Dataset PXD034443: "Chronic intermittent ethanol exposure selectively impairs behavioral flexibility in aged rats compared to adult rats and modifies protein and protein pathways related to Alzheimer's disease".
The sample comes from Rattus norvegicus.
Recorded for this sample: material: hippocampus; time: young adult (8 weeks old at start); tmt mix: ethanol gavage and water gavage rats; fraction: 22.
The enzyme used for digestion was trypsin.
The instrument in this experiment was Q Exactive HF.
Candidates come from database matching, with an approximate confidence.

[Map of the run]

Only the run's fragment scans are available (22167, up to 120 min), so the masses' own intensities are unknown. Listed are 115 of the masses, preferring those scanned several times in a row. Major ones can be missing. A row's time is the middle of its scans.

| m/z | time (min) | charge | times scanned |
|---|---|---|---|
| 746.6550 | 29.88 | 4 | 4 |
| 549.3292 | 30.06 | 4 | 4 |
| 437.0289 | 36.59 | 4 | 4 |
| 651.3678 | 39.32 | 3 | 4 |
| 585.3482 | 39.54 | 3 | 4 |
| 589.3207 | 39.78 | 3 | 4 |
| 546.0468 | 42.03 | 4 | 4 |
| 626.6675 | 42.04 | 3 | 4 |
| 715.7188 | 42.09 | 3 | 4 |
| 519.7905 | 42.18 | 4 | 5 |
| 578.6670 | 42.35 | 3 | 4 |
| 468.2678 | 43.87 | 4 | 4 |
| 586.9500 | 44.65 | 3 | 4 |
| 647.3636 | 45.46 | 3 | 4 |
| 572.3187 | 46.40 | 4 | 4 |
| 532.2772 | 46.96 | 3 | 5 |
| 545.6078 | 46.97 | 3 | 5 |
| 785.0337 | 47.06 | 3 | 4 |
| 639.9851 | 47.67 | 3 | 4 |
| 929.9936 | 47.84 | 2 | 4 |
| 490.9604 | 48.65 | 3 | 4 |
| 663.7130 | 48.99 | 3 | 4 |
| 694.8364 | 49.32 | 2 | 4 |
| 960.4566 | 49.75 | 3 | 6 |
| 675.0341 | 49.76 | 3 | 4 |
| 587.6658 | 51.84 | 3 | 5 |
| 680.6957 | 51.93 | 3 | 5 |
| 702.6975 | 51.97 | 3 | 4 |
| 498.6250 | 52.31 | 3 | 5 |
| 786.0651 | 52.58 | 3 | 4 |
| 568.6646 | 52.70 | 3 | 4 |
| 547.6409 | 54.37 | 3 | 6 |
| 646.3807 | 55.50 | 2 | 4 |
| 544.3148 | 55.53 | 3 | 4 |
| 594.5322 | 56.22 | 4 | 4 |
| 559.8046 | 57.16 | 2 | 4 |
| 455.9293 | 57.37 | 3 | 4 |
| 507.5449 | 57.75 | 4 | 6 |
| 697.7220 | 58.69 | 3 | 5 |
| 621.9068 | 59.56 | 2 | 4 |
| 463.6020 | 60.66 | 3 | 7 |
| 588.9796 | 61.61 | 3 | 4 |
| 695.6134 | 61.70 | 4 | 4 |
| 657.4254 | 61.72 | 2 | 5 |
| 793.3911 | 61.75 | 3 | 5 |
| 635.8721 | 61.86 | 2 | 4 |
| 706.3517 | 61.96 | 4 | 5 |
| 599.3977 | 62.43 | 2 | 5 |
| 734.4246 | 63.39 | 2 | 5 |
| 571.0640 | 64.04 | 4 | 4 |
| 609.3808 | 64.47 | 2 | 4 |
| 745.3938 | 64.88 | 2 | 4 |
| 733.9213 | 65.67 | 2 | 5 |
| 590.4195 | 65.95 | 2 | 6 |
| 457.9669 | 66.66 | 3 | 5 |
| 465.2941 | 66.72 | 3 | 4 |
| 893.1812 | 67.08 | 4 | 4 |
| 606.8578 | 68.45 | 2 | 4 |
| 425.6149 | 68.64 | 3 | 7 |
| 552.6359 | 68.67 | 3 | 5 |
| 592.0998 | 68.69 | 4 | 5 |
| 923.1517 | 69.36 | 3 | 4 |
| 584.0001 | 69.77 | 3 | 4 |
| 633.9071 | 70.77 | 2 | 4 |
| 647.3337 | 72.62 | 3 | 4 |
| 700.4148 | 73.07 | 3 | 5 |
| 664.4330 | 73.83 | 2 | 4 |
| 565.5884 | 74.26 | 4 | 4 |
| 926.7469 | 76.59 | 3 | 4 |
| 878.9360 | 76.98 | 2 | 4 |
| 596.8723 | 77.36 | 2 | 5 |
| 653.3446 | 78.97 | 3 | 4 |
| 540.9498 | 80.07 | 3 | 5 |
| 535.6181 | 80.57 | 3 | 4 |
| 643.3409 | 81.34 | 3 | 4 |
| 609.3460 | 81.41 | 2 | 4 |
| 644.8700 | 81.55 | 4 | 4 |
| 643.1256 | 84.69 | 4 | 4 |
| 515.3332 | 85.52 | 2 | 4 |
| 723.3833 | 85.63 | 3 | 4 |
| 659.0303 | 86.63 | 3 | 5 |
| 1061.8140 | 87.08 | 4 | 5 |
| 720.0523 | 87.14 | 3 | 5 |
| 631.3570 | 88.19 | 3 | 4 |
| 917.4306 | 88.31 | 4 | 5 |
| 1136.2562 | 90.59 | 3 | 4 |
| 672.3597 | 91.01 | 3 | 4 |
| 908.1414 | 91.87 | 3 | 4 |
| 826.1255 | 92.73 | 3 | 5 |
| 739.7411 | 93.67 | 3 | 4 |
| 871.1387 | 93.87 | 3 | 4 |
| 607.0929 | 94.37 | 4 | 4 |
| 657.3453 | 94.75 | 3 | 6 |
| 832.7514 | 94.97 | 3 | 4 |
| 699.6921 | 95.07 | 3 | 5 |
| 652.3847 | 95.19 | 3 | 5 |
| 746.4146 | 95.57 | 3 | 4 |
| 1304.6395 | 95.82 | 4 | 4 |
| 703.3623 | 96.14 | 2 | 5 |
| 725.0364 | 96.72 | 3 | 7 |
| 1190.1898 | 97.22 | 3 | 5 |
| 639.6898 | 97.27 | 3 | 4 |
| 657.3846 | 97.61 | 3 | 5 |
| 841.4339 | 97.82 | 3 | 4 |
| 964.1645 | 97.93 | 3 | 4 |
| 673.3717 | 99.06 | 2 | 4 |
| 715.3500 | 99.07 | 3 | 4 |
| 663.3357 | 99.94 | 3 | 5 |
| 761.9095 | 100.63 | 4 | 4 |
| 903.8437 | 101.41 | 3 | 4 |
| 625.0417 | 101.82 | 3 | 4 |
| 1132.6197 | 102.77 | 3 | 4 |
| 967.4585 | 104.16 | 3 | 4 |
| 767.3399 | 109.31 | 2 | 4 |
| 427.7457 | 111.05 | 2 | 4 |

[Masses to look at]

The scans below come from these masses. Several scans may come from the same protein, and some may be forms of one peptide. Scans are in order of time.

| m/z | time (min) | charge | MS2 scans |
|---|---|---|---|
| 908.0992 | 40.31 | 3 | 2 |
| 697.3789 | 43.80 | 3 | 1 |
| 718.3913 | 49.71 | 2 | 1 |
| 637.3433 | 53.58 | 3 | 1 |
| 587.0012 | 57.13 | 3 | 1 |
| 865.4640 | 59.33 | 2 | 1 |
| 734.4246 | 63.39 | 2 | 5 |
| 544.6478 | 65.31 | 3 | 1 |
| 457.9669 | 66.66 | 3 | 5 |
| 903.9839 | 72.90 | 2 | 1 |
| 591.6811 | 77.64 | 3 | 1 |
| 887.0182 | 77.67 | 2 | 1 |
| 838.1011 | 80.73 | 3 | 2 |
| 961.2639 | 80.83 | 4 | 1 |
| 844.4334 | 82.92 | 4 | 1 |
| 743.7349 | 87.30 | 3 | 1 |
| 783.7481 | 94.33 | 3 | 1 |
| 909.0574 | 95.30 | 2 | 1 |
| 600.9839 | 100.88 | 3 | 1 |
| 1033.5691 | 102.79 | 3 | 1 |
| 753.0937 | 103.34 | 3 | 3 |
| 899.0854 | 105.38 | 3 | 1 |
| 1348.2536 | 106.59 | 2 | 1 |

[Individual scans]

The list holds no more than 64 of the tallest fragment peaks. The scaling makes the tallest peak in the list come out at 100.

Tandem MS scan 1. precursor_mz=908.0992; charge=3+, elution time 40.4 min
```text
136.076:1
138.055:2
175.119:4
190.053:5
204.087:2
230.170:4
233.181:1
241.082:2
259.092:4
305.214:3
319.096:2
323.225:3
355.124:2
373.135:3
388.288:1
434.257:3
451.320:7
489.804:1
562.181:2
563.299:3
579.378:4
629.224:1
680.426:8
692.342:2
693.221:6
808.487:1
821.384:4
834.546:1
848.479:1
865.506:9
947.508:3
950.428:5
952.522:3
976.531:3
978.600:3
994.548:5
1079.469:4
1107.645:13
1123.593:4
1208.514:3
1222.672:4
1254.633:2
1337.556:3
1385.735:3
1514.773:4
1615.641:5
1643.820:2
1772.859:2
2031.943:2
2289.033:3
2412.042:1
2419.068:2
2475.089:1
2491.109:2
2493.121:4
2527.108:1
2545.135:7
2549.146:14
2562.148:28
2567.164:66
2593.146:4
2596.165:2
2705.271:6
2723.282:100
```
Candidate: (+304.21)-EEEEEEEEYDEGSNLK(+304.21)R (0.99)
From: Malectin (Mlec, Q5FVQ4)
Peak identities: [(136.076, "Imm-Y"), (175.119, "y(1)"), (305.214, "intact tag"), (434.257, "b(1)"), (489.804, "y(6)(2+)"), (563.299, "b(2)"), (692.342, "b(3)"), (821.384, "b(4)"), (834.546, "y(4)"), (950.428, "b(5)"), (978.600, "y(6)"), (1079.469, "b(6)"), (1107.645, "y(7)"), (1208.514, "b(7)"), (1222.672, "y(8)"), (1337.556, "b(8)"), (1385.735, "y(9)"), (1514.773, "y(10)"), (1615.641, "b(10)"), (1643.820, "y(11)"), (1772.859, "y(12)"), (2289.033, "y(16)")]

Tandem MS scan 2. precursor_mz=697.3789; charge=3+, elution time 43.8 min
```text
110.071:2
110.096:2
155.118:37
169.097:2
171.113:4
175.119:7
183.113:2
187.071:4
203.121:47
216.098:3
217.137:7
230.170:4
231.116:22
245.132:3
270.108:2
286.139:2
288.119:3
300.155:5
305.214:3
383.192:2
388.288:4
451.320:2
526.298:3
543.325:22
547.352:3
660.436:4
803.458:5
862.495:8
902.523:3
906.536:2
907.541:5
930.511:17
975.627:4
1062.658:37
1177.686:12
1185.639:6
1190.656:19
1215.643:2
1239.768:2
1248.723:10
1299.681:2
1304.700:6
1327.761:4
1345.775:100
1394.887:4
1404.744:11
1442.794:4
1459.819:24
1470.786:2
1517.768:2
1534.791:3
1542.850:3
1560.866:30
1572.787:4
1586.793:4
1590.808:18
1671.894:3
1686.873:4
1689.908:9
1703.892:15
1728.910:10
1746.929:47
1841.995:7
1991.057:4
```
Candidate: VMLGETNPADSK(+304.21)PGTIR (0.99)
From: Nucleoside diphosphate kinase A (Nme1, Q05982) (or a close relative)
Peak identities: [(169.097, "int PA"), (171.113, "int LG"), (175.119, "y(1)"), (187.071, "int GE"), (203.121, "a(2)"), (216.098, "int TN"), (217.137, "int ML-CO"), (231.116, "b(2)"), (245.132, "int ML"), (270.108, "int GET-H2O"), (288.119, "int GET"), (300.155, "int LGE"), (305.214, "intact tag"), (526.298, "y(5)-NH3"), (543.325, "y(5)"), (803.458, "int PADSK(+304.21)"), (930.511, "y(15)(2+)"), (975.627, "y(6)"), (1062.658, "y(7)"), (1177.686, "y(8)"), (1248.723, "y(9)"), (1327.761, "y(10)-H2O"), (1345.775, "y(10)"), (1442.794, "y(11)-NH3"), (1459.819, "y(11)"), (1542.850, "y(12)-H2O"), (1560.866, "y(12)"), (1671.894, "y(13)-H2O"), (1689.908, "y(13)"), (1728.910, "y(14)-H2O"), (1746.929, "y(14)"), (1841.995, "y(15)-H2O"), (1991.057, "y(16)")]

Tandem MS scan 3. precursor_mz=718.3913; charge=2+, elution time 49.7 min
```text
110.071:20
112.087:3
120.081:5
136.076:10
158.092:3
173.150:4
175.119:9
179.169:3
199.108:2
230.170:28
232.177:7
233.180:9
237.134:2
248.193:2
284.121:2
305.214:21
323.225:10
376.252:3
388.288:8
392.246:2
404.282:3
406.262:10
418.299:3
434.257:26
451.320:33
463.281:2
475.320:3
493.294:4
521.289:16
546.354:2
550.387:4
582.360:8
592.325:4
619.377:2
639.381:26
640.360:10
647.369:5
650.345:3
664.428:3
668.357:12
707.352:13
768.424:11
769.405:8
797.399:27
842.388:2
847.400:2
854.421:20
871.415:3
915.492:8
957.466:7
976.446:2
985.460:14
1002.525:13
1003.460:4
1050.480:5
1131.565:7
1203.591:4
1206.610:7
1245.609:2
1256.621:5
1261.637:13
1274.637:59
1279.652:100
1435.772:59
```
Candidate: (+304.21)-ESFEGMK(+304.21) (0.99)
From: Transmembrane protein 87A (Predicted) (Tmem87a, A6HPI7)
Peak identities: [(120.081, "Imm-F"), (305.214, "intact tag"), (406.262, "a(1)"), (434.257, "b(1)"), (451.320, "y(1)"), (493.294, "a(2)"), (521.289, "b(2)"), (582.360, "y(2)"), (639.381, "y(3)"), (640.360, "a(3)"), (650.345, "b(3)-H2O"), (668.357, "b(3)"), (768.424, "y(4)"), (769.405, "a(4)"), (797.399, "b(4)"), (854.421, "b(5)"), (915.492, "y(5)"), (957.466, "a(6)"), (985.460, "b(6)"), (1002.525, "y(6)"), (1435.772, "precursor")]

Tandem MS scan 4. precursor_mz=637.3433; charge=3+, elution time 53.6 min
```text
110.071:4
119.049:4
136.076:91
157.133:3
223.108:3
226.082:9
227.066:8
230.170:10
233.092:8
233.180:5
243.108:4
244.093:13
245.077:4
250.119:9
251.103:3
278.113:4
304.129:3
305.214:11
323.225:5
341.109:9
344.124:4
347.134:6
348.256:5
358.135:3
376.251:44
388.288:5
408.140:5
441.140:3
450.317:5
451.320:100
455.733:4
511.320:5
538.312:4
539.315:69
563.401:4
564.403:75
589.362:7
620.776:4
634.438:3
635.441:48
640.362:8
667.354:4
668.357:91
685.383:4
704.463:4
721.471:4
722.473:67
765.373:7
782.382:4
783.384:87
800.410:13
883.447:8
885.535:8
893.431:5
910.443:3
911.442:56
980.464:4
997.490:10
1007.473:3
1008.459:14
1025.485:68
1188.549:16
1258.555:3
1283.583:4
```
Candidate: (+304.21)-AYEDQNYSALK(+304.21) (0.99)
From: Calpain-5 (Capn5, G3V7U6)
Peak identities: [(136.076, "Imm-Y"), (223.108, "int YS-CO"), (227.066, "int ED-H2O"), (233.092, "int YS-H2O"), (243.108, "int QN"), (244.093, "int DQ"), (245.077, "int ED"), (250.119, "int NY-CO"), (251.103, "int YS"), (278.113, "int NY"), (305.214, "intact tag"), (348.256, "a(1)"), (358.135, "int DQN"), (376.251, "b(1)"), (408.140, "int YED"), (451.320, "y(1)"), (511.320, "a(2)"), (539.315, "b(2)"), (564.403, "y(2)"), (635.441, "y(3)"), (640.362, "a(3)"), (668.357, "b(3)"), (704.463, "y(4)-H2O"), (722.473, "y(4)"), (765.373, "b(4)-H2O"), (783.384, "b(4)"), (883.447, "a(5)"), (885.535, "y(5)"), (893.431, "b(5)-H2O"), (911.442, "b(5)"), (997.490, "a(6)"), (1007.473, "b(6)-H2O"), (1008.459, "b(6)-NH3"), (1025.485, "b(6)"), (1188.549, "b(7)"), (1258.555, "b(8)-NH3")]

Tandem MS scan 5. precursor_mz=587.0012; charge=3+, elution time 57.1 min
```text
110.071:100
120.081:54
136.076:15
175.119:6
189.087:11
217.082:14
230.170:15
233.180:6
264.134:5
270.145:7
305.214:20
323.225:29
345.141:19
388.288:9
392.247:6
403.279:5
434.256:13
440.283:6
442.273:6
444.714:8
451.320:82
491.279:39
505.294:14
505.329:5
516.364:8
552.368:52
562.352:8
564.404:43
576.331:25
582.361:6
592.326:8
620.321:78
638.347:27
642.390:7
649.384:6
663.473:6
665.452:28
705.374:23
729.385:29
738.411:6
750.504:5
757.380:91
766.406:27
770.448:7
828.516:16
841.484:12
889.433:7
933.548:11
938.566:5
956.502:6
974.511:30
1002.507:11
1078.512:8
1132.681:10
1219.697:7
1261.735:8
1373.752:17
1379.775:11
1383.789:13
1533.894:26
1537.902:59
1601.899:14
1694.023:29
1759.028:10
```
Candidate: (+304.21)-GEFQQDSVLK(+304.21) (0.98)
From: Kirre like nephrin family adhesion molecule 3 (Kirrel3, A0A8I5ZQV3)
Peak identities: [(120.081, "Imm-F"), (305.214, "intact tag"), (451.320, "y(1)"), (491.279, "b(2)"), (564.404, "y(2)"), (638.347, "b(3)"), (663.473, "y(3)"), (738.411, "a(4)"), (750.504, "y(4)"), (766.406, "b(4)"), (1078.512, "b(7)-H2O")]

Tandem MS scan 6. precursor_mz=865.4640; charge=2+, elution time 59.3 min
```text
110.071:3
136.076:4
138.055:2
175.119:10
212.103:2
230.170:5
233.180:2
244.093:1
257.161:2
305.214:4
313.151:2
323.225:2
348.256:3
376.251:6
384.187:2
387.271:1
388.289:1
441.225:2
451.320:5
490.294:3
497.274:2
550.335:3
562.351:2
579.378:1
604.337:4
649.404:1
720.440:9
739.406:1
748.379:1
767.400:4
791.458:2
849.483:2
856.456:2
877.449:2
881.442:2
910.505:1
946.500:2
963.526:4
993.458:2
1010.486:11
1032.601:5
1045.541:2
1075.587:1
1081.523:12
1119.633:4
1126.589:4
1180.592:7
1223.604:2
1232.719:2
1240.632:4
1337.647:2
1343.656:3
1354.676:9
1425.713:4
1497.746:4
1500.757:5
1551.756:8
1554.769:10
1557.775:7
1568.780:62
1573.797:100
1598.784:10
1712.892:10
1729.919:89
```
Candidate: (+304.21)-ANNYNEAVYLVR (0.99)
From: Nuclear cap-binding protein subunit 1 (Ncbp1, Q56A27)
Peak identities: [(136.076, "Imm-Y"), (175.119, "y(1)"), (257.161, "y(2)-NH3"), (305.214, "intact tag"), (348.256, "a(1)"), (376.251, "b(1)"), (387.271, "y(3)"), (490.294, "b(2)"), (550.335, "y(4)"), (604.337, "b(3)"), (649.404, "y(5)"), (720.440, "y(6)"), (739.406, "a(4)"), (767.400, "b(4)"), (849.483, "y(7)"), (856.456, "precursor-H2O(2+)"), (881.442, "b(5)"), (946.500, "y(8)-NH3"), (963.526, "y(8)"), (993.458, "b(6)-NH3"), (1010.486, "b(6)"), (1081.523, "b(7)"), (1126.589, "y(9)"), (1180.592, "b(8)"), (1223.604, "y(10)-NH3"), (1240.632, "y(10)"), (1337.647, "y(11)-NH3"), (1343.656, "b(9)"), (1354.676, "y(11)"), (1729.919, "precursor")]

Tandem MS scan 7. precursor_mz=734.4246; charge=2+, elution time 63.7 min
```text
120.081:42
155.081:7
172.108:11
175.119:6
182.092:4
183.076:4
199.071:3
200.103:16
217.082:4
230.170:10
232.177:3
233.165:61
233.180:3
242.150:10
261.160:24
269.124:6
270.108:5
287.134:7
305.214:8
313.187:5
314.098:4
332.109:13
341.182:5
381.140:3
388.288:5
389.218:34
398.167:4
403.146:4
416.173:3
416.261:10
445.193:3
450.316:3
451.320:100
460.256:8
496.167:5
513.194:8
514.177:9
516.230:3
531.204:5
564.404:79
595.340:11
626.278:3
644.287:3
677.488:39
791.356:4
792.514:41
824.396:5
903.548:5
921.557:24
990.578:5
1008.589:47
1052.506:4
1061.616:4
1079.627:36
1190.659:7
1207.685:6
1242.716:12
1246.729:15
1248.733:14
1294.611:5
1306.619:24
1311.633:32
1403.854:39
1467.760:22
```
Candidate: FIQASEDLLK(+304.21) (0.99)
From: Nucleoside diphosphate kinase A (Nme1, Q05982)
Peak identities: [(120.081, "Imm-F"), (172.108, "int QA-CO"), (199.071, "int SE-H2O"), (200.103, "int QA"), (217.082, "int SE"), (233.165, "a(2)"), (242.150, "int IQ"), (261.160, "b(2)"), (269.124, "int QAS-H2O"), (287.134, "int QAS"), (305.214, "intact tag"), (313.187, "int IQA"), (314.098, "int SED-H2O"), (332.109, "int SED"), (389.218, "b(3)"), (403.146, "int ASED"), (445.193, "int SEDL"), (451.320, "y(1)"), (460.256, "b(4)"), (564.404, "y(2)"), (595.340, "y(8)-H2O(2+)"), (677.488, "y(3)"), (791.356, "b(7)"), (792.514, "y(4)"), (903.548, "y(5)-H2O"), (921.557, "y(5)"), (990.578, "y(6)-H2O"), (1008.589, "y(6)"), (1061.616, "y(7)-H2O"), (1079.627, "y(7)"), (1190.659, "y(8)-NH3"), (1207.685, "y(8)")]

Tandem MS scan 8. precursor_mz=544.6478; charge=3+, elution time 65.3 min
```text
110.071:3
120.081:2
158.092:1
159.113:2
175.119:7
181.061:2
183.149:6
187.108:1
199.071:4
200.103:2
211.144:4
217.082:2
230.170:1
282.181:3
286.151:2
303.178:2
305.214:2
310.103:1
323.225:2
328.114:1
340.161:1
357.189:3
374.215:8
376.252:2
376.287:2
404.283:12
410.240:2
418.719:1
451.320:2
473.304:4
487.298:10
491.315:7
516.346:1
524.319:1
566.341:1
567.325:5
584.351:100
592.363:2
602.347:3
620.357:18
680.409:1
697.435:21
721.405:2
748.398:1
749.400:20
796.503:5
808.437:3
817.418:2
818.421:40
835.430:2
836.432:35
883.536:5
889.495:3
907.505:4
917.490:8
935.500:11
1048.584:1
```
Candidate: (+304.21)-VSEESVLPLAQR (0.99)
From: Apoptotic chromatin condensation inducer in the nucleus (Acin1, E9PST5)
Peak identities: [(158.092, "y(1)-NH3"), (159.113, "int SV-CO"), (175.119, "y(1)"), (183.149, "int LP-CO"), (187.108, "int SV"), (199.071, "int SE-H2O"), (200.103, "int AQ"), (211.144, "int LP"), (217.082, "int SE"), (282.181, "int PLA"), (286.151, "y(2)-NH3"), (303.178, "y(2)"), (305.214, "intact tag"), (357.189, "y(3)-NH3"), (374.215, "y(3)"), (376.287, "a(1)"), (404.283, "b(1)"), (410.240, "int PLAQ"), (473.304, "b(2)-H2O"), (487.298, "y(4)"), (491.315, "b(2)"), (567.325, "y(5)-NH3"), (584.351, "y(5)"), (592.363, "a(3)"), (602.347, "b(3)-H2O"), (620.357, "b(3)"), (680.409, "y(6)-NH3"), (697.435, "y(6)"), (721.405, "a(4)"), (749.400, "b(4)"), (796.503, "y(7)"), (808.437, "a(5)"), (818.421, "b(5)-H2O"), (836.432, "b(5)"), (883.536, "y(8)"), (907.505, "a(6)"), (917.490, "b(6)-H2O"), (935.500, "b(6)"), (1048.584, "b(7)")]

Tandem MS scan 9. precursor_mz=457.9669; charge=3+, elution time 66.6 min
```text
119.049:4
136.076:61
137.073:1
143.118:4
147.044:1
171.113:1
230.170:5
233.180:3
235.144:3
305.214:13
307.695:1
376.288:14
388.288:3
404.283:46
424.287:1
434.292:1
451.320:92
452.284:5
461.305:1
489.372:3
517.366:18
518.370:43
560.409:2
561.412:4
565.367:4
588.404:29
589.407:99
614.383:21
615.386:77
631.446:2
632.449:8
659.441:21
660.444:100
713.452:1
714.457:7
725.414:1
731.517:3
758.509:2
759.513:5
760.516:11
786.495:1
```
Candidate: (+304.21)-VLAAVYK(+304.21) (0.99)
From: Fructose-bisphosphate aldolase A (Aldoa, P05065) (or a close relative)
Peak identities: [(136.076, "Imm-Y"), (143.118, "int AV-CO"), (171.113, "int AV"), (305.214, "intact tag"), (307.695, "y(2)(2+)"), (376.288, "a(1)"), (404.283, "b(1)"), (434.292, "y(1)-NH3"), (451.320, "y(1)"), (489.372, "a(2)"), (517.366, "b(2)"), (560.409, "a(3)"), (588.404, "b(3)"), (614.383, "y(2)"), (631.446, "a(4)"), (659.441, "b(4)"), (713.452, "y(3)"), (758.509, "b(5)")]

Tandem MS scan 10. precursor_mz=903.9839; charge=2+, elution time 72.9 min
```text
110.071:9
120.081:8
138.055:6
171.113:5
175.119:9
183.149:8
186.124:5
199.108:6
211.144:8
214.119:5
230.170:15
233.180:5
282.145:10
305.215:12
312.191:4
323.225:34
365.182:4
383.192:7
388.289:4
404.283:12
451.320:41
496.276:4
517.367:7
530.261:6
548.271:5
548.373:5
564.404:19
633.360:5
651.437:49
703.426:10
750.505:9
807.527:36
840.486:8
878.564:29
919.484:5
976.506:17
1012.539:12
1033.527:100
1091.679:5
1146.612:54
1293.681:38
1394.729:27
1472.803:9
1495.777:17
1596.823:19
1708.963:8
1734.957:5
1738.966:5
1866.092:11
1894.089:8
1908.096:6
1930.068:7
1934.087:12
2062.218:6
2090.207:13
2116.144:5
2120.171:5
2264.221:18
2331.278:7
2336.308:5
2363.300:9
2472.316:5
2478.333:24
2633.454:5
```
Candidate: LPTTTFIGGSENTLSLR (0.99)
From: 2-oxoglutarate dehydrogenase-like, mitochondrial (Ogdhl, D3ZQD3)
Peak identities: [(120.081, "Imm-F"), (175.119, "y(1)"), (183.149, "a(2)"), (211.144, "b(2)"), (312.191, "b(3)"), (496.276, "b(5)-H2O"), (548.271, "int PTTTF"), (919.484, "y(8)"), (976.506, "y(9)"), (1033.527, "y(10)"), (1146.612, "y(11)"), (1293.681, "y(12)"), (1394.729, "y(13)"), (1495.777, "y(14)"), (1596.823, "y(15)")]

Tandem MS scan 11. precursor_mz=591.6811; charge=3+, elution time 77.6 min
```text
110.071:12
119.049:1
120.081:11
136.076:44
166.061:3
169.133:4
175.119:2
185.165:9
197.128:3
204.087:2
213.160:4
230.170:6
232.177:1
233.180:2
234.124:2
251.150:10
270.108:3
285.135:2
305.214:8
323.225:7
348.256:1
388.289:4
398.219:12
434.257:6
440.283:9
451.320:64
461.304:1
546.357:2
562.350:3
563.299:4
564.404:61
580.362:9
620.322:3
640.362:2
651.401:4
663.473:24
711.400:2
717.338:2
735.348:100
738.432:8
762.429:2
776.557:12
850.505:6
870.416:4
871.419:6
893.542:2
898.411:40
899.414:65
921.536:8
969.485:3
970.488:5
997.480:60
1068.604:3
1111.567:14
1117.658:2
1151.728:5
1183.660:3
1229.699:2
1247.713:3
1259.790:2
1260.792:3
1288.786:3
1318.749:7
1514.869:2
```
Candidate: (+304.21)-EEGDYVLVLK(+304.21) (0.99)
From: Malectin (Mlec, Q5FVQ4)
Peak identities: [(136.076, "Imm-Y"), (185.165, "int VL-CO"), (213.160, "int VL"), (305.214, "intact tag"), (434.257, "b(1)"), (451.320, "y(1)"), (563.299, "b(2)"), (564.404, "y(2)"), (620.322, "b(3)"), (663.473, "y(3)"), (717.338, "b(4)-H2O"), (735.348, "b(4)"), (776.557, "y(4)"), (870.416, "a(5)"), (898.411, "b(5)"), (969.485, "a(6)"), (997.480, "b(6)")]

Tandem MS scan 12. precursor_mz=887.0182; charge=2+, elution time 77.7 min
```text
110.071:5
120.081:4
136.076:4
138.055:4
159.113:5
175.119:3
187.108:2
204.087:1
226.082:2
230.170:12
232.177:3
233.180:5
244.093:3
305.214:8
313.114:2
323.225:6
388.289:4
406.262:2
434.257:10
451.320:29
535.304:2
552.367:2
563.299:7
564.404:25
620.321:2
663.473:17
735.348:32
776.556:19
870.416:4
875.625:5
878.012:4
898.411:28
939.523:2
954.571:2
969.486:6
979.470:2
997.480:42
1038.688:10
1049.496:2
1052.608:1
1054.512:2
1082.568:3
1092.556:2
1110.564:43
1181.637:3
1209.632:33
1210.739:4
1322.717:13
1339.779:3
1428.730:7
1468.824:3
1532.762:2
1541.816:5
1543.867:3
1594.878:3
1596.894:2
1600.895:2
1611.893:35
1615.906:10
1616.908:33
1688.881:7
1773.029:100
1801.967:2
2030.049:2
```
The same neutral mass as scan 11, at another charge and at about the same time. Shared peaks include scan 11's b(3), b(4), b(5), b(6), y(1), y(2), y(3) and y(4).
Candidate: (+304.21)-EEGDYVLVLK(+304.21) (0.99)
From: Malectin (Mlec, Q5FVQ4)
Peak identities: [(136.076, "Imm-Y"), (305.214, "intact tag"), (406.262, "a(1)"), (434.257, "b(1)"), (451.320, "y(1)"), (535.304, "a(2)"), (563.299, "b(2)"), (564.404, "y(2)"), (620.321, "b(3)"), (663.473, "y(3)"), (735.348, "b(4)"), (776.556, "y(4)"), (870.416, "a(5)"), (875.625, "y(5)"), (878.012, "precursor-H2O(2+)"), (898.411, "b(5)"), (969.486, "a(6)"), (979.470, "b(6)-H2O"), (997.480, "b(6)"), (1038.688, "y(6)"), (1082.568, "a(7)"), (1092.556, "b(7)-H2O"), (1110.564, "b(7)"), (1181.637, "a(8)"), (1209.632, "b(8)"), (1210.739, "y(8)"), (1322.717, "b(9)"), (1339.779, "y(9)"), (1773.029, "precursor")]

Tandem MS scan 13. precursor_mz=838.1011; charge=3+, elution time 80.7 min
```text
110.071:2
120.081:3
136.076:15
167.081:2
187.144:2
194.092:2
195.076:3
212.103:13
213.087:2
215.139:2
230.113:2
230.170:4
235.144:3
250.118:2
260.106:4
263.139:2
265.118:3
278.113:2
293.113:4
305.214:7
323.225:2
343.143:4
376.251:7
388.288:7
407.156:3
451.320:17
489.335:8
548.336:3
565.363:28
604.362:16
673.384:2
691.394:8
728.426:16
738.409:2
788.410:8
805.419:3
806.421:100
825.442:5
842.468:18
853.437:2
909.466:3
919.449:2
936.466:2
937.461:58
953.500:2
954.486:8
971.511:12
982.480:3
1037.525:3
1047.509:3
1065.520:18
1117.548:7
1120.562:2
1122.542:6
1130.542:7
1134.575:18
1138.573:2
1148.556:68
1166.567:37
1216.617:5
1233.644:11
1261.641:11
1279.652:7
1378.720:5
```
Candidate: (+304.21)-ALDSDMQTLVYENYNK(+304.21) (0.99)
From: Vacuolar protein sorting-associated protein 51 homolog (Vps51, A6HZC7)
Peak identities: [(136.076, "Imm-Y"), (187.144, "int TL-CO"), (212.103, "int QT-H2O"), (215.139, "int TL"), (230.113, "int QT"), (235.144, "int VY-CO"), (250.118, "int NY-CO"), (260.106, "int MQ"), (263.139, "int VY"), (265.118, "int YE-CO"), (278.113, "int NY"), (293.113, "int YE"), (305.214, "intact tag"), (376.251, "b(1)"), (407.156, "int YEN"), (451.320, "y(1)"), (489.335, "b(2)"), (548.336, "y(2)-NH3"), (565.363, "y(2)"), (604.362, "b(3)"), (673.384, "b(4)-H2O"), (691.394, "b(4)"), (728.426, "y(3)"), (806.421, "b(5)"), (825.442, "y(4)-NH3"), (842.468, "y(4)"), (909.466, "a(6)"), (919.449, "b(6)-H2O"), (937.461, "b(6)"), (953.500, "y(5)-H2O"), (954.486, "y(5)-NH3"), (971.511, "y(5)"), (1037.525, "a(7)"), (1047.509, "b(7)-H2O"), (1065.520, "b(7)"), (1117.548, "y(6)-NH3"), (1134.575, "y(6)"), (1138.573, "a(8)"), (1148.556, "b(8)-H2O"), (1166.567, "b(8)"), (1216.617, "y(7)-NH3"), (1233.644, "y(7)"), (1261.641, "b(9)-H2O"), (1279.652, "b(9)"), (1378.720, "b(10)")]

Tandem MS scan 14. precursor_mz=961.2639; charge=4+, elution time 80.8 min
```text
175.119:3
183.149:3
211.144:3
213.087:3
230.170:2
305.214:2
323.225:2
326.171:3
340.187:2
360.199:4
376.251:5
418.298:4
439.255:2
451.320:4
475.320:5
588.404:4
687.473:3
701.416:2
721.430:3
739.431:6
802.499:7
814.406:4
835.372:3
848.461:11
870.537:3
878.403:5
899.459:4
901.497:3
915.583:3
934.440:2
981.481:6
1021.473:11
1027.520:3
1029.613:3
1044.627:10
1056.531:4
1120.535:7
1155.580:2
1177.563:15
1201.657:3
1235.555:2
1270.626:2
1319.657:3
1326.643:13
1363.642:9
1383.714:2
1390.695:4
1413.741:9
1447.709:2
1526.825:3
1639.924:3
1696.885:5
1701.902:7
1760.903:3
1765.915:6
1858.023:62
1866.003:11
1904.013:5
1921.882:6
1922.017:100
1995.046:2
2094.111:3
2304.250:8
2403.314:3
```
Candidate: (+304.21)-YASIC(+57.02)QQNGIVPIVEPEILPDGDH(+57.02)DLK(+304.21)R (0.70) / something unlisted (0.30)
From: Fructose-bisphosphate aldolase A (Aldoa, P05065) (or a close relative), if the peptide is right
Peak identities: [(175.119, "y(1)"), (305.214, "intact tag"), (739.431, "b(4)"), (899.459, "b(5)"), (1027.520, "b(6)"), (1029.613, "y(5)"), (1155.580, "b(7)"), (1201.657, "y(7)"), (1326.643, "b(9)"), (1413.741, "y(9)"), (1526.825, "y(10)"), (1866.003, "y(13)"), (1995.046, "y(14)"), (2094.111, "y(15)"), (2304.250, "y(17)"), (2403.314, "y(18)")]

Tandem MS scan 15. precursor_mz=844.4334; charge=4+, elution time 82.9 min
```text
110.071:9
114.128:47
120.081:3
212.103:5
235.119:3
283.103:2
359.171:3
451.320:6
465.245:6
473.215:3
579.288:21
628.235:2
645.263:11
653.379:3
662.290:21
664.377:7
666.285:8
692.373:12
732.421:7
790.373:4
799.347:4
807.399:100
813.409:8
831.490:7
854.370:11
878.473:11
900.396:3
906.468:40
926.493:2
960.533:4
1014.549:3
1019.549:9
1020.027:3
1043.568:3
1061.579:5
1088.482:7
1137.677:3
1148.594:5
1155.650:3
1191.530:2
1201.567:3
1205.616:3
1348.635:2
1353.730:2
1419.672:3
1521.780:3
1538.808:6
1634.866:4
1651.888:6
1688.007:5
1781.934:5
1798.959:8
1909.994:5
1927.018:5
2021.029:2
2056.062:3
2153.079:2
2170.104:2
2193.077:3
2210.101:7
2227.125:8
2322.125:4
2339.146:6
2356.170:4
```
Candidate: unknown

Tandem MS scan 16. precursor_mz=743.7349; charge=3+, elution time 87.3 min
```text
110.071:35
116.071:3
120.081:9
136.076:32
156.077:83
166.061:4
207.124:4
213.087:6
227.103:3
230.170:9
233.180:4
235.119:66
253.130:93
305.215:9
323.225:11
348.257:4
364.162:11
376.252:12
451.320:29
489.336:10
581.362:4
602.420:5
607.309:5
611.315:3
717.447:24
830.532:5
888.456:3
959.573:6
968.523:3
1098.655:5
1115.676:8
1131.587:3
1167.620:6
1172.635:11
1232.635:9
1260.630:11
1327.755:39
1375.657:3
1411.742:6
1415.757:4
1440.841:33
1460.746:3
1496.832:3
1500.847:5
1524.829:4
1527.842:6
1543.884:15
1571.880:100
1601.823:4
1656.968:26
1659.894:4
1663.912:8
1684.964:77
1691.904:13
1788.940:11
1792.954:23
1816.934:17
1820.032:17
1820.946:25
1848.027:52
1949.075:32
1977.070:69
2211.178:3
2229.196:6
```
Candidate: (+304.21)-AILDIERPDLMIYEPH (0.99)
From: Dematin actin binding protein (Dmtn, A0A8I6AT61)
Peak identities: [(110.071, "Imm-H"), (136.076, "Imm-Y"), (156.077, "y(1)"), (213.087, "int PD"), (227.103, "int EP"), (235.119, "y(2)-H2O"), (253.130, "y(2)"), (305.215, "intact tag"), (348.257, "a(1)"), (364.162, "y(3)-H2O"), (376.252, "b(1)"), (489.336, "b(2)"), (602.420, "b(3)"), (717.447, "b(4)"), (830.532, "b(5)"), (959.573, "b(6)"), (1098.655, "b(7)-NH3"), (1115.676, "b(7)"), (1327.755, "b(9)"), (1440.841, "b(10)"), (1543.884, "a(11)"), (1571.880, "b(11)"), (1656.968, "a(12)"), (1684.964, "b(12)"), (1820.032, "a(13)"), (1848.027, "b(13)"), (1949.075, "a(14)"), (1977.070, "b(14)"), (2229.196, "precursor")]

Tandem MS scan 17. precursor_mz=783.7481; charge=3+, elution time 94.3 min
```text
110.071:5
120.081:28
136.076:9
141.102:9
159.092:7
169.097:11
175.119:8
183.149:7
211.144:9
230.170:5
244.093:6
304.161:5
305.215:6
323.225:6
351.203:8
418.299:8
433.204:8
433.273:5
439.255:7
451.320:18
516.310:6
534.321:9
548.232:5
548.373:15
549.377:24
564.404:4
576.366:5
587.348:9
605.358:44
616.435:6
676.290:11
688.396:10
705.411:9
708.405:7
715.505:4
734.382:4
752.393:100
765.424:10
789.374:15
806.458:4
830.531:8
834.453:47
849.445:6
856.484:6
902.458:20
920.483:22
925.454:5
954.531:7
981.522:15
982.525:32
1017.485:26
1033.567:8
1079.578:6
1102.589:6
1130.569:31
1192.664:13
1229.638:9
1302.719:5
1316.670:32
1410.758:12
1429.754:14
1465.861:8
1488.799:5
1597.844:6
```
Candidate: (+304.21)-QTAM(+15.99)PAISVLDLLQDEER (0.99)
From: Afadin (rCG_29130, A6KS85)
Peak identities: [(141.102, "int PA-CO"), (169.097, "int PA"), (175.119, "y(1)"), (244.093, "int QD"), (304.161, "y(2)"), (305.215, "intact tag"), (433.204, "y(3)"), (433.273, "b(1)"), (516.310, "b(2)-H2O"), (534.321, "b(2)"), (548.232, "y(4)"), (587.348, "b(3)-H2O"), (605.358, "b(3)"), (676.290, "y(5)"), (688.396, "b(4)-CH4SO"), (734.382, "b(4)-H2O"), (752.393, "b(4)"), (789.374, "y(6)"), (849.445, "b(5)"), (856.484, "b(6)-CH4SO"), (902.458, "y(7)"), (920.483, "b(6)"), (1017.485, "y(8)"), (1033.567, "b(7)"), (1102.589, "b(8)-H2O"), (1130.569, "y(9)"), (1229.638, "y(10)"), (1316.670, "y(11)"), (1429.754, "y(12)"), (1597.844, "y(14)")]

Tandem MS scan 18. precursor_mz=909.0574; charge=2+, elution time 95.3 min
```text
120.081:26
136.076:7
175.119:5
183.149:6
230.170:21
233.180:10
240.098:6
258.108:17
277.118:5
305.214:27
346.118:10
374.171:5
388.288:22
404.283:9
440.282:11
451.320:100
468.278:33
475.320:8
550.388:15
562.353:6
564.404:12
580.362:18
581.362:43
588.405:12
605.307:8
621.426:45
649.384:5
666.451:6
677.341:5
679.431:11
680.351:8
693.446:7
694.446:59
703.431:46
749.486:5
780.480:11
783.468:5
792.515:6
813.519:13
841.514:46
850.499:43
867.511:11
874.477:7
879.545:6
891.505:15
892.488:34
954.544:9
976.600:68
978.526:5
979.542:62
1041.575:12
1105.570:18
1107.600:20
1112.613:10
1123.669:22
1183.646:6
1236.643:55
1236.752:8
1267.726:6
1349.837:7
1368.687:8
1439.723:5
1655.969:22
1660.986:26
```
Candidate: (+304.21)-YLLFPSLEVK(+304.21) (0.99)
From: Protein SERAC1 (Serac1, A0ABK0L0E4)
Peak identities: [(120.081, "Imm-F"), (136.076, "Imm-Y"), (305.214, "intact tag"), (451.320, "y(1)"), (468.278, "b(1)"), (550.388, "y(2)"), (581.362, "b(2)"), (666.451, "a(3)"), (679.431, "y(3)"), (694.446, "b(3)"), (792.515, "y(4)"), (813.519, "a(4)"), (841.514, "b(4)"), (879.545, "y(5)"), (976.600, "y(6)"), (1123.669, "y(7)"), (1236.752, "y(8)"), (1267.726, "b(8)"), (1349.837, "y(9)")]

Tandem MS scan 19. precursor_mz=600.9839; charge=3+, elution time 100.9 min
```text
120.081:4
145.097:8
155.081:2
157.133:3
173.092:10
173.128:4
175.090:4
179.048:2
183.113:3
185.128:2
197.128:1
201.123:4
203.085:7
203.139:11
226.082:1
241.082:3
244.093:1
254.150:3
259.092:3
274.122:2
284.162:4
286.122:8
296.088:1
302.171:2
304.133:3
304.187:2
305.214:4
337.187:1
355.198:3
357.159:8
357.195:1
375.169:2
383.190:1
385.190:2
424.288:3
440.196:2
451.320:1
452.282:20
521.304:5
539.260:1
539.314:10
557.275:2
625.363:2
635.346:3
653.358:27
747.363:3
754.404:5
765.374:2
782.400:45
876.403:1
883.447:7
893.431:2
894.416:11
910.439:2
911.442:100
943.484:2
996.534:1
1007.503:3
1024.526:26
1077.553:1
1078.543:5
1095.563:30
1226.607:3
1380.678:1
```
Candidate: (+304.21)-FSNEEIAMATVTAL (0.99)
From: Fructose-bisphosphate aldolase A (Aldoa, P05065)
Peak identities: [(120.081, "Imm-F"), (145.097, "int AT-CO"), (155.081, "int AT-H2O"), (173.092, "int AT"), (173.128, "int TV-CO"), (175.090, "int AM-CO"), (183.113, "int TV-H2O"), (185.128, "y(2)-H2O"), (201.123, "int TV"), (203.085, "int AM"), (203.139, "y(2)"), (226.082, "int NE-H2O"), (241.082, "int EE-H2O"), (244.093, "int NE"), (259.092, "int EE"), (274.122, "int AMA"), (284.162, "int TVT-H2O"), (286.122, "int MAT-H2O"), (302.171, "int TVT"), (304.133, "int MAT"), (304.187, "y(3)"), (305.214, "intact tag"), (375.169, "int AMAT"), (424.288, "a(1)"), (452.282, "b(1)"), (521.304, "b(2)-H2O"), (539.314, "b(2)"), (625.363, "a(3)"), (635.346, "b(3)-H2O"), (653.358, "b(3)"), (754.404, "a(4)"), (765.374, "b(4)-NH3"), (782.400, "b(4)"), (883.447, "a(5)"), (893.431, "b(5)-H2O"), (894.416, "b(5)-NH3"), (911.442, "b(5)"), (996.534, "a(6)"), (1007.503, "b(6)-NH3"), (1024.526, "b(6)"), (1077.553, "b(7)-H2O"), (1078.543, "b(7)-NH3"), (1095.563, "b(7)"), (1226.607, "b(8)"), (1380.678, "b(10)-H2O")]

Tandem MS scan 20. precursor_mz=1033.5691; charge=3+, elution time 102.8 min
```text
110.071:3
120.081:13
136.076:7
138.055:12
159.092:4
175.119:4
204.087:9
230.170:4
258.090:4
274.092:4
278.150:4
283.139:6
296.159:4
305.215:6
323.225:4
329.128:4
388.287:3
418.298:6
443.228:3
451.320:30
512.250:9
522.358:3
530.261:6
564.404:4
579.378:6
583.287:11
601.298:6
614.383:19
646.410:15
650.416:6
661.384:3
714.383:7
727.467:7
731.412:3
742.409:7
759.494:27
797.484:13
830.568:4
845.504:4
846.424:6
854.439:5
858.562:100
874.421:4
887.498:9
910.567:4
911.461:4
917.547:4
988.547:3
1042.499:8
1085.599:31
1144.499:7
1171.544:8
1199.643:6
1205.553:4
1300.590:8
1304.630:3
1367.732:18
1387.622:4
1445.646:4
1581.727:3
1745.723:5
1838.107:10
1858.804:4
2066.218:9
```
Candidate: (+304.21)-ILDIVPPTFSALC(+57.02)PANPTC(+57.02)IYK(+304.21) (0.99)
From: Nuclear cap-binding protein subunit 1 (Ncbp1, Q56A27)
Peak identities: [(120.081, "Imm-F"), (136.076, "Imm-Y"), (258.090, "int C(+57.02)P"), (278.150, "int PPT-H2O"), (283.139, "int PAN"), (296.159, "int PPT"), (305.215, "intact tag"), (329.128, "int C(+57.02)PA"), (418.298, "b(1)"), (443.228, "int PPTF"), (451.320, "y(1)"), (530.261, "int PPTFS"), (601.298, "int PPTFSA"), (614.383, "y(2)"), (646.410, "b(3)"), (727.467, "y(3)"), (759.494, "b(4)"), (830.568, "a(5)"), (858.562, "b(5)"), (887.498, "y(4)"), (988.547, "y(5)"), (1085.599, "y(6)"), (1199.643, "y(7)"), (1367.732, "y(9)")]

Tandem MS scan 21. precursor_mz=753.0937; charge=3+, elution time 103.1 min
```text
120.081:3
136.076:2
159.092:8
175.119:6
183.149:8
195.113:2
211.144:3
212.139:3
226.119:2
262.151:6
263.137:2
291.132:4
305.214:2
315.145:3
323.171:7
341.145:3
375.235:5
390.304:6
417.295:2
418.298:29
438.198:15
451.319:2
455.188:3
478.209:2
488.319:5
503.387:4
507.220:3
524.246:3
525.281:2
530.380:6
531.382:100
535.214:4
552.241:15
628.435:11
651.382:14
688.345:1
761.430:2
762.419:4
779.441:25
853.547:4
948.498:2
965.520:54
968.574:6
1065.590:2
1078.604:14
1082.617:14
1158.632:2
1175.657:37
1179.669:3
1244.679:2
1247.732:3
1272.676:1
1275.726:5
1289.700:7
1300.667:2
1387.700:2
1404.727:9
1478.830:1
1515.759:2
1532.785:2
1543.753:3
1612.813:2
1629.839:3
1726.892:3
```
Candidate: (+304.21)-LLPPQDNPLWQYLLSR (0.99)
From: Catechol-O-methyltransferase domain containing 1 (Predicted), isoform CRA_b (Comtd1_predicted, A6KKT6)
Peak identities: [(136.076, "Imm-Y"), (159.092, "Imm-W"), (175.119, "y(1)"), (183.149, "int LP-CO"), (195.113, "int PP"), (211.144, "int LP"), (226.119, "int PQ"), (262.151, "y(2)"), (305.214, "intact tag"), (315.145, "int WQ"), (323.171, "int PPQ"), (341.145, "int PQD"), (375.235, "y(3)"), (390.304, "a(1)"), (418.298, "b(1)"), (438.198, "int PPQD"), (455.188, "int PQDN"), (478.209, "int WQY"), (488.319, "y(4)"), (503.387, "a(2)"), (525.281, "int PLWQ"), (531.382, "b(2)"), (552.241, "int PPQDN"), (628.435, "b(3)"), (651.382, "y(5)"), (688.345, "int PLWQY"), (761.430, "y(6)-H2O"), (762.419, "y(6)-NH3"), (779.441, "y(6)"), (853.547, "b(5)"), (948.498, "y(7)-NH3"), (965.520, "y(7)"), (968.574, "b(6)"), (1065.590, "b(7)-NH3"), (1078.604, "y(8)"), (1082.617, "b(7)"), (1158.632, "y(9)-NH3"), (1175.657, "y(9)"), (1179.669, "b(8)"), (1272.676, "y(10)-NH3"), (1275.726, "b(9)-NH3"), (1289.700, "y(10)"), (1387.700, "y(11)-NH3"), (1404.727, "y(11)"), (1478.830, "b(10)"), (1515.759, "y(12)-NH3"), (1532.785, "y(12)"), (1612.813, "y(13)-NH3"), (1629.839, "y(13)"), (1726.892, "y(14)")]

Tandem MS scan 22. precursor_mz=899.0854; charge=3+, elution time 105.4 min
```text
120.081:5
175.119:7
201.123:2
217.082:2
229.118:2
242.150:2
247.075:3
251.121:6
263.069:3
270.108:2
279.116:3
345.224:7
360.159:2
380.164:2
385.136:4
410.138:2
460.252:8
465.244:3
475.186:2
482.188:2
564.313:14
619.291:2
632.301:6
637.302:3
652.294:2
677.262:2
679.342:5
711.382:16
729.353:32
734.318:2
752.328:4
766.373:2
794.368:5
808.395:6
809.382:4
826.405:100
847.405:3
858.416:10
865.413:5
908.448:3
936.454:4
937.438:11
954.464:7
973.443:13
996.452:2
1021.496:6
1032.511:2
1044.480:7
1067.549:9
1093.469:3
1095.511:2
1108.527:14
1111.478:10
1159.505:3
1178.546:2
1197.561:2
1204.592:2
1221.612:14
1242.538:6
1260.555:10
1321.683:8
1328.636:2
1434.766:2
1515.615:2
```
Candidate: MFTSGIDLMDMASDILQPPGDDVAR (0.99)
From: Delta(3,5)-Delta(2,4)-dienoyl-CoA isomerase, mitochondrial (Ech1, Q62651)
Peak identities: [(120.081, "Imm-F"), (175.119, "y(1)"), (201.123, "int ID-CO"), (229.118, "int ID"), (242.150, "int LQ"), (247.075, "int MD"), (251.121, "a(2)"), (270.108, "int PGD"), (279.116, "b(2)"), (345.224, "y(3)"), (360.159, "int DLM"), (380.164, "b(3)"), (385.136, "int PGDD"), (460.252, "y(4)"), (475.186, "int DLMD"), (482.188, "int PPGDD"), (619.291, "b(6)-H2O"), (632.301, "y(6)"), (637.302, "b(6)"), (729.353, "y(7)"), (734.318, "b(7)-H2O"), (752.328, "b(7)"), (808.395, "y(8)-H2O"), (809.382, "y(8)-NH3"), (826.405, "y(8)"), (847.405, "b(8)-H2O"), (865.413, "b(8)"), (936.454, "y(9)-H2O"), (937.438, "y(9)-NH3"), (954.464, "y(9)"), (996.452, "b(9)"), (1067.549, "y(10)"), (1093.469, "b(10)-H2O"), (1111.478, "b(10)"), (1515.615, "b(14)")]

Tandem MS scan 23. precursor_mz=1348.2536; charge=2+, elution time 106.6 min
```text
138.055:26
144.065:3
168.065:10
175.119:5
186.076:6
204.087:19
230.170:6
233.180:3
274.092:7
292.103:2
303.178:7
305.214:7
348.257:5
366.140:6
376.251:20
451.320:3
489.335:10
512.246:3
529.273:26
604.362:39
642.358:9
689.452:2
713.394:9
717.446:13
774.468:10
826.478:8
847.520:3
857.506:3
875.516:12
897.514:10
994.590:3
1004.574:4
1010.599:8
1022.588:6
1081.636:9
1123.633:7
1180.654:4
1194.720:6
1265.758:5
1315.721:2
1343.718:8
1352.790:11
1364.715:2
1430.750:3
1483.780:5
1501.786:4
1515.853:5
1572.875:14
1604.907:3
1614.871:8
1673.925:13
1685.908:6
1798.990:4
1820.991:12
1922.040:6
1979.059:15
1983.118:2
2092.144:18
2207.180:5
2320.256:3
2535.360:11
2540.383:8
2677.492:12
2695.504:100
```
Candidate: (+304.21)-ALDLGTFTGYSALALALALPEAGR (0.99)
From: Catechol-O-methyltransferase domain containing 1 (Predicted), isoform CRA_b (Comtd1_predicted, A6KKT6)
Peak identities: [(175.119, "y(1)"), (303.178, "y(3)"), (305.214, "intact tag"), (348.257, "a(1)"), (376.251, "b(1)"), (489.335, "b(2)"), (512.246, "y(5)-NH3"), (529.273, "y(5)"), (604.362, "b(3)"), (642.358, "y(6)"), (689.452, "a(4)"), (713.394, "y(7)"), (717.446, "b(4)"), (774.468, "b(5)"), (826.478, "y(8)"), (847.520, "a(6)"), (857.506, "b(6)-H2O"), (875.516, "b(6)"), (897.514, "y(9)"), (994.590, "a(7)"), (1004.574, "b(7)-H2O"), (1010.599, "y(10)"), (1022.588, "b(7)"), (1081.636, "y(11)"), (1123.633, "b(8)"), (1180.654, "b(9)"), (1194.720, "y(12)"), (1265.758, "y(13)"), (1315.721, "a(10)"), (1343.718, "b(10)"), (1352.790, "y(14)"), (1430.750, "b(11)"), (1483.780, "b(12)-H2O"), (1501.786, "b(12)"), (1515.853, "y(15)"), (1572.875, "y(16)"), (1614.871, "b(13)"), (1673.925, "y(17)"), (1685.908, "b(14)"), (1798.990, "b(15)"), (1820.991, "y(18)"), (1922.040, "y(19)"), (1979.059, "y(20)"), (1983.118, "b(17)"), (2092.144, "y(21)"), (2207.180, "y(22)"), (2320.256, "y(23)"), (2695.504, "precursor")]

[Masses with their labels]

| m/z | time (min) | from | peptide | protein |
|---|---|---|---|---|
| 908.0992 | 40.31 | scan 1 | (+304.21)-EEEEEEEEYDEGSNLK(+304.21)R | Mlec |
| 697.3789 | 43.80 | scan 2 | VMLGETNPADSK(+304.21)PGTIR | Nme1 (or a close relative) |
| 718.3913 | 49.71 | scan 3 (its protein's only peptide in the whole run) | (+304.21)-ESFEGMK(+304.21) | Tmem87a (rests on one peptide) |
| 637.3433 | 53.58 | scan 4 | (+304.21)-AYEDQNYSALK(+304.21) | Capn5 |
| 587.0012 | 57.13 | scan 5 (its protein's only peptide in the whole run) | (+304.21)-GEFQQDSVLK(+304.21) | Kirrel3 (rests on one peptide) |
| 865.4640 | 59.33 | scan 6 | (+304.21)-ANNYNEAVYLVR | Ncbp1 |
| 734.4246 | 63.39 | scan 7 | FIQASEDLLK(+304.21) | Nme1 |
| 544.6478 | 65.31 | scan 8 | (+304.21)-VSEESVLPLAQR | Acin1 |
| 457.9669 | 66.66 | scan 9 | (+304.21)-VLAAVYK(+304.21) | Aldoa (or a close relative) |
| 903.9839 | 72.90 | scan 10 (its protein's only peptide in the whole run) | LPTTTFIGGSENTLSLR | Ogdhl (rests on one peptide) |
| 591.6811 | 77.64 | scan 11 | (+304.21)-EEGDYVLVLK(+304.21) | Mlec |
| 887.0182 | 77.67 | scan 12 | (+304.21)-EEGDYVLVLK(+304.21) | Mlec |
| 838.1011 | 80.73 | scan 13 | (+304.21)-ALDSDMQTLVYENYNK(+304.21) | Vps51 |
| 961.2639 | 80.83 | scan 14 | (+304.21)-YASIC(+57.02)QQNGIVPIVEPEILPDGDH(+57.02)DLK(+304.21)R (uncertain) | Aldoa (or a close relative), if the peptide is right |
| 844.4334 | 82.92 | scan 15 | unknown | - |
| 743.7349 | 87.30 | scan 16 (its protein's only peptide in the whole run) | (+304.21)-AILDIERPDLMIYEPH | Dmtn (rests on one peptide) |
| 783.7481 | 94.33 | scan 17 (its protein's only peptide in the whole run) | (+304.21)-QTAM(+15.99)PAISVLDLLQDEER | Afadin (A6KS85) (rests on one peptide) |
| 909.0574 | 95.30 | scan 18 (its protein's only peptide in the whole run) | (+304.21)-YLLFPSLEVK(+304.21) | Serac1 (rests on one peptide) |
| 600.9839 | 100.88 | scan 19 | (+304.21)-FSNEEIAMATVTAL | Aldoa |
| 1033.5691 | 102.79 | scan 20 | (+304.21)-ILDIVPPTFSALC(+57.02)PANPTC(+57.02)IYK(+304.21) | Ncbp1 |
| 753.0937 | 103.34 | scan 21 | (+304.21)-LLPPQDNPLWQYLLSR | Catechol-O-methyltransferase domain containing 1 (Predicted), isoform CRA_b (A6KKT6) |
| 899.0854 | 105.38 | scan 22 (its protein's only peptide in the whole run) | MFTSGIDLMDMASDILQPPGDDVAR | Ech1 (rests on one peptide) |
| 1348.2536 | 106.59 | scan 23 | (+304.21)-ALDLGTFTGYSALALALALPEAGR | Catechol-O-methyltransferase domain containing 1 (Predicted), isoform CRA_b (A6KKT6) |

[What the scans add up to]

- Scans 1, 11 and 12: 2 peptides of Malectin (Mlec, Q5FVQ4). These scans cover residues 116-125 and 230-246 of its 291 residues.
- Scans 2 and 7: 2 peptides of Nucleoside diphosphate kinase A (Nme1, Q05982). These scans cover residues 40-49 and 89-105 of its 152 residues. 1 of the peptides could also come from a close relative.
- Scans 6 and 20: 2 peptides of Nuclear cap-binding protein subunit 1 (Ncbp1, Q56A27). These scans cover residues 118-129 and 465-486 of its 790 residues.
- Scans 9 and 19: 2 peptides of Fructose-bisphosphate aldolase A (Aldoa, P05065). These scans cover residues 209-215 and 244-257 of its 364 residues. 1 of the peptides could also come from a close relative. Scan 14 may belong here too.
- Scans 21 and 23: 2 peptides of Catechol-O-methyltransferase domain containing 1 (Predicted), isoform CRA_b (Comtd1_predicted, A6KKT6). These scans cover residues 46-61 and 106-129 of its 167 residues.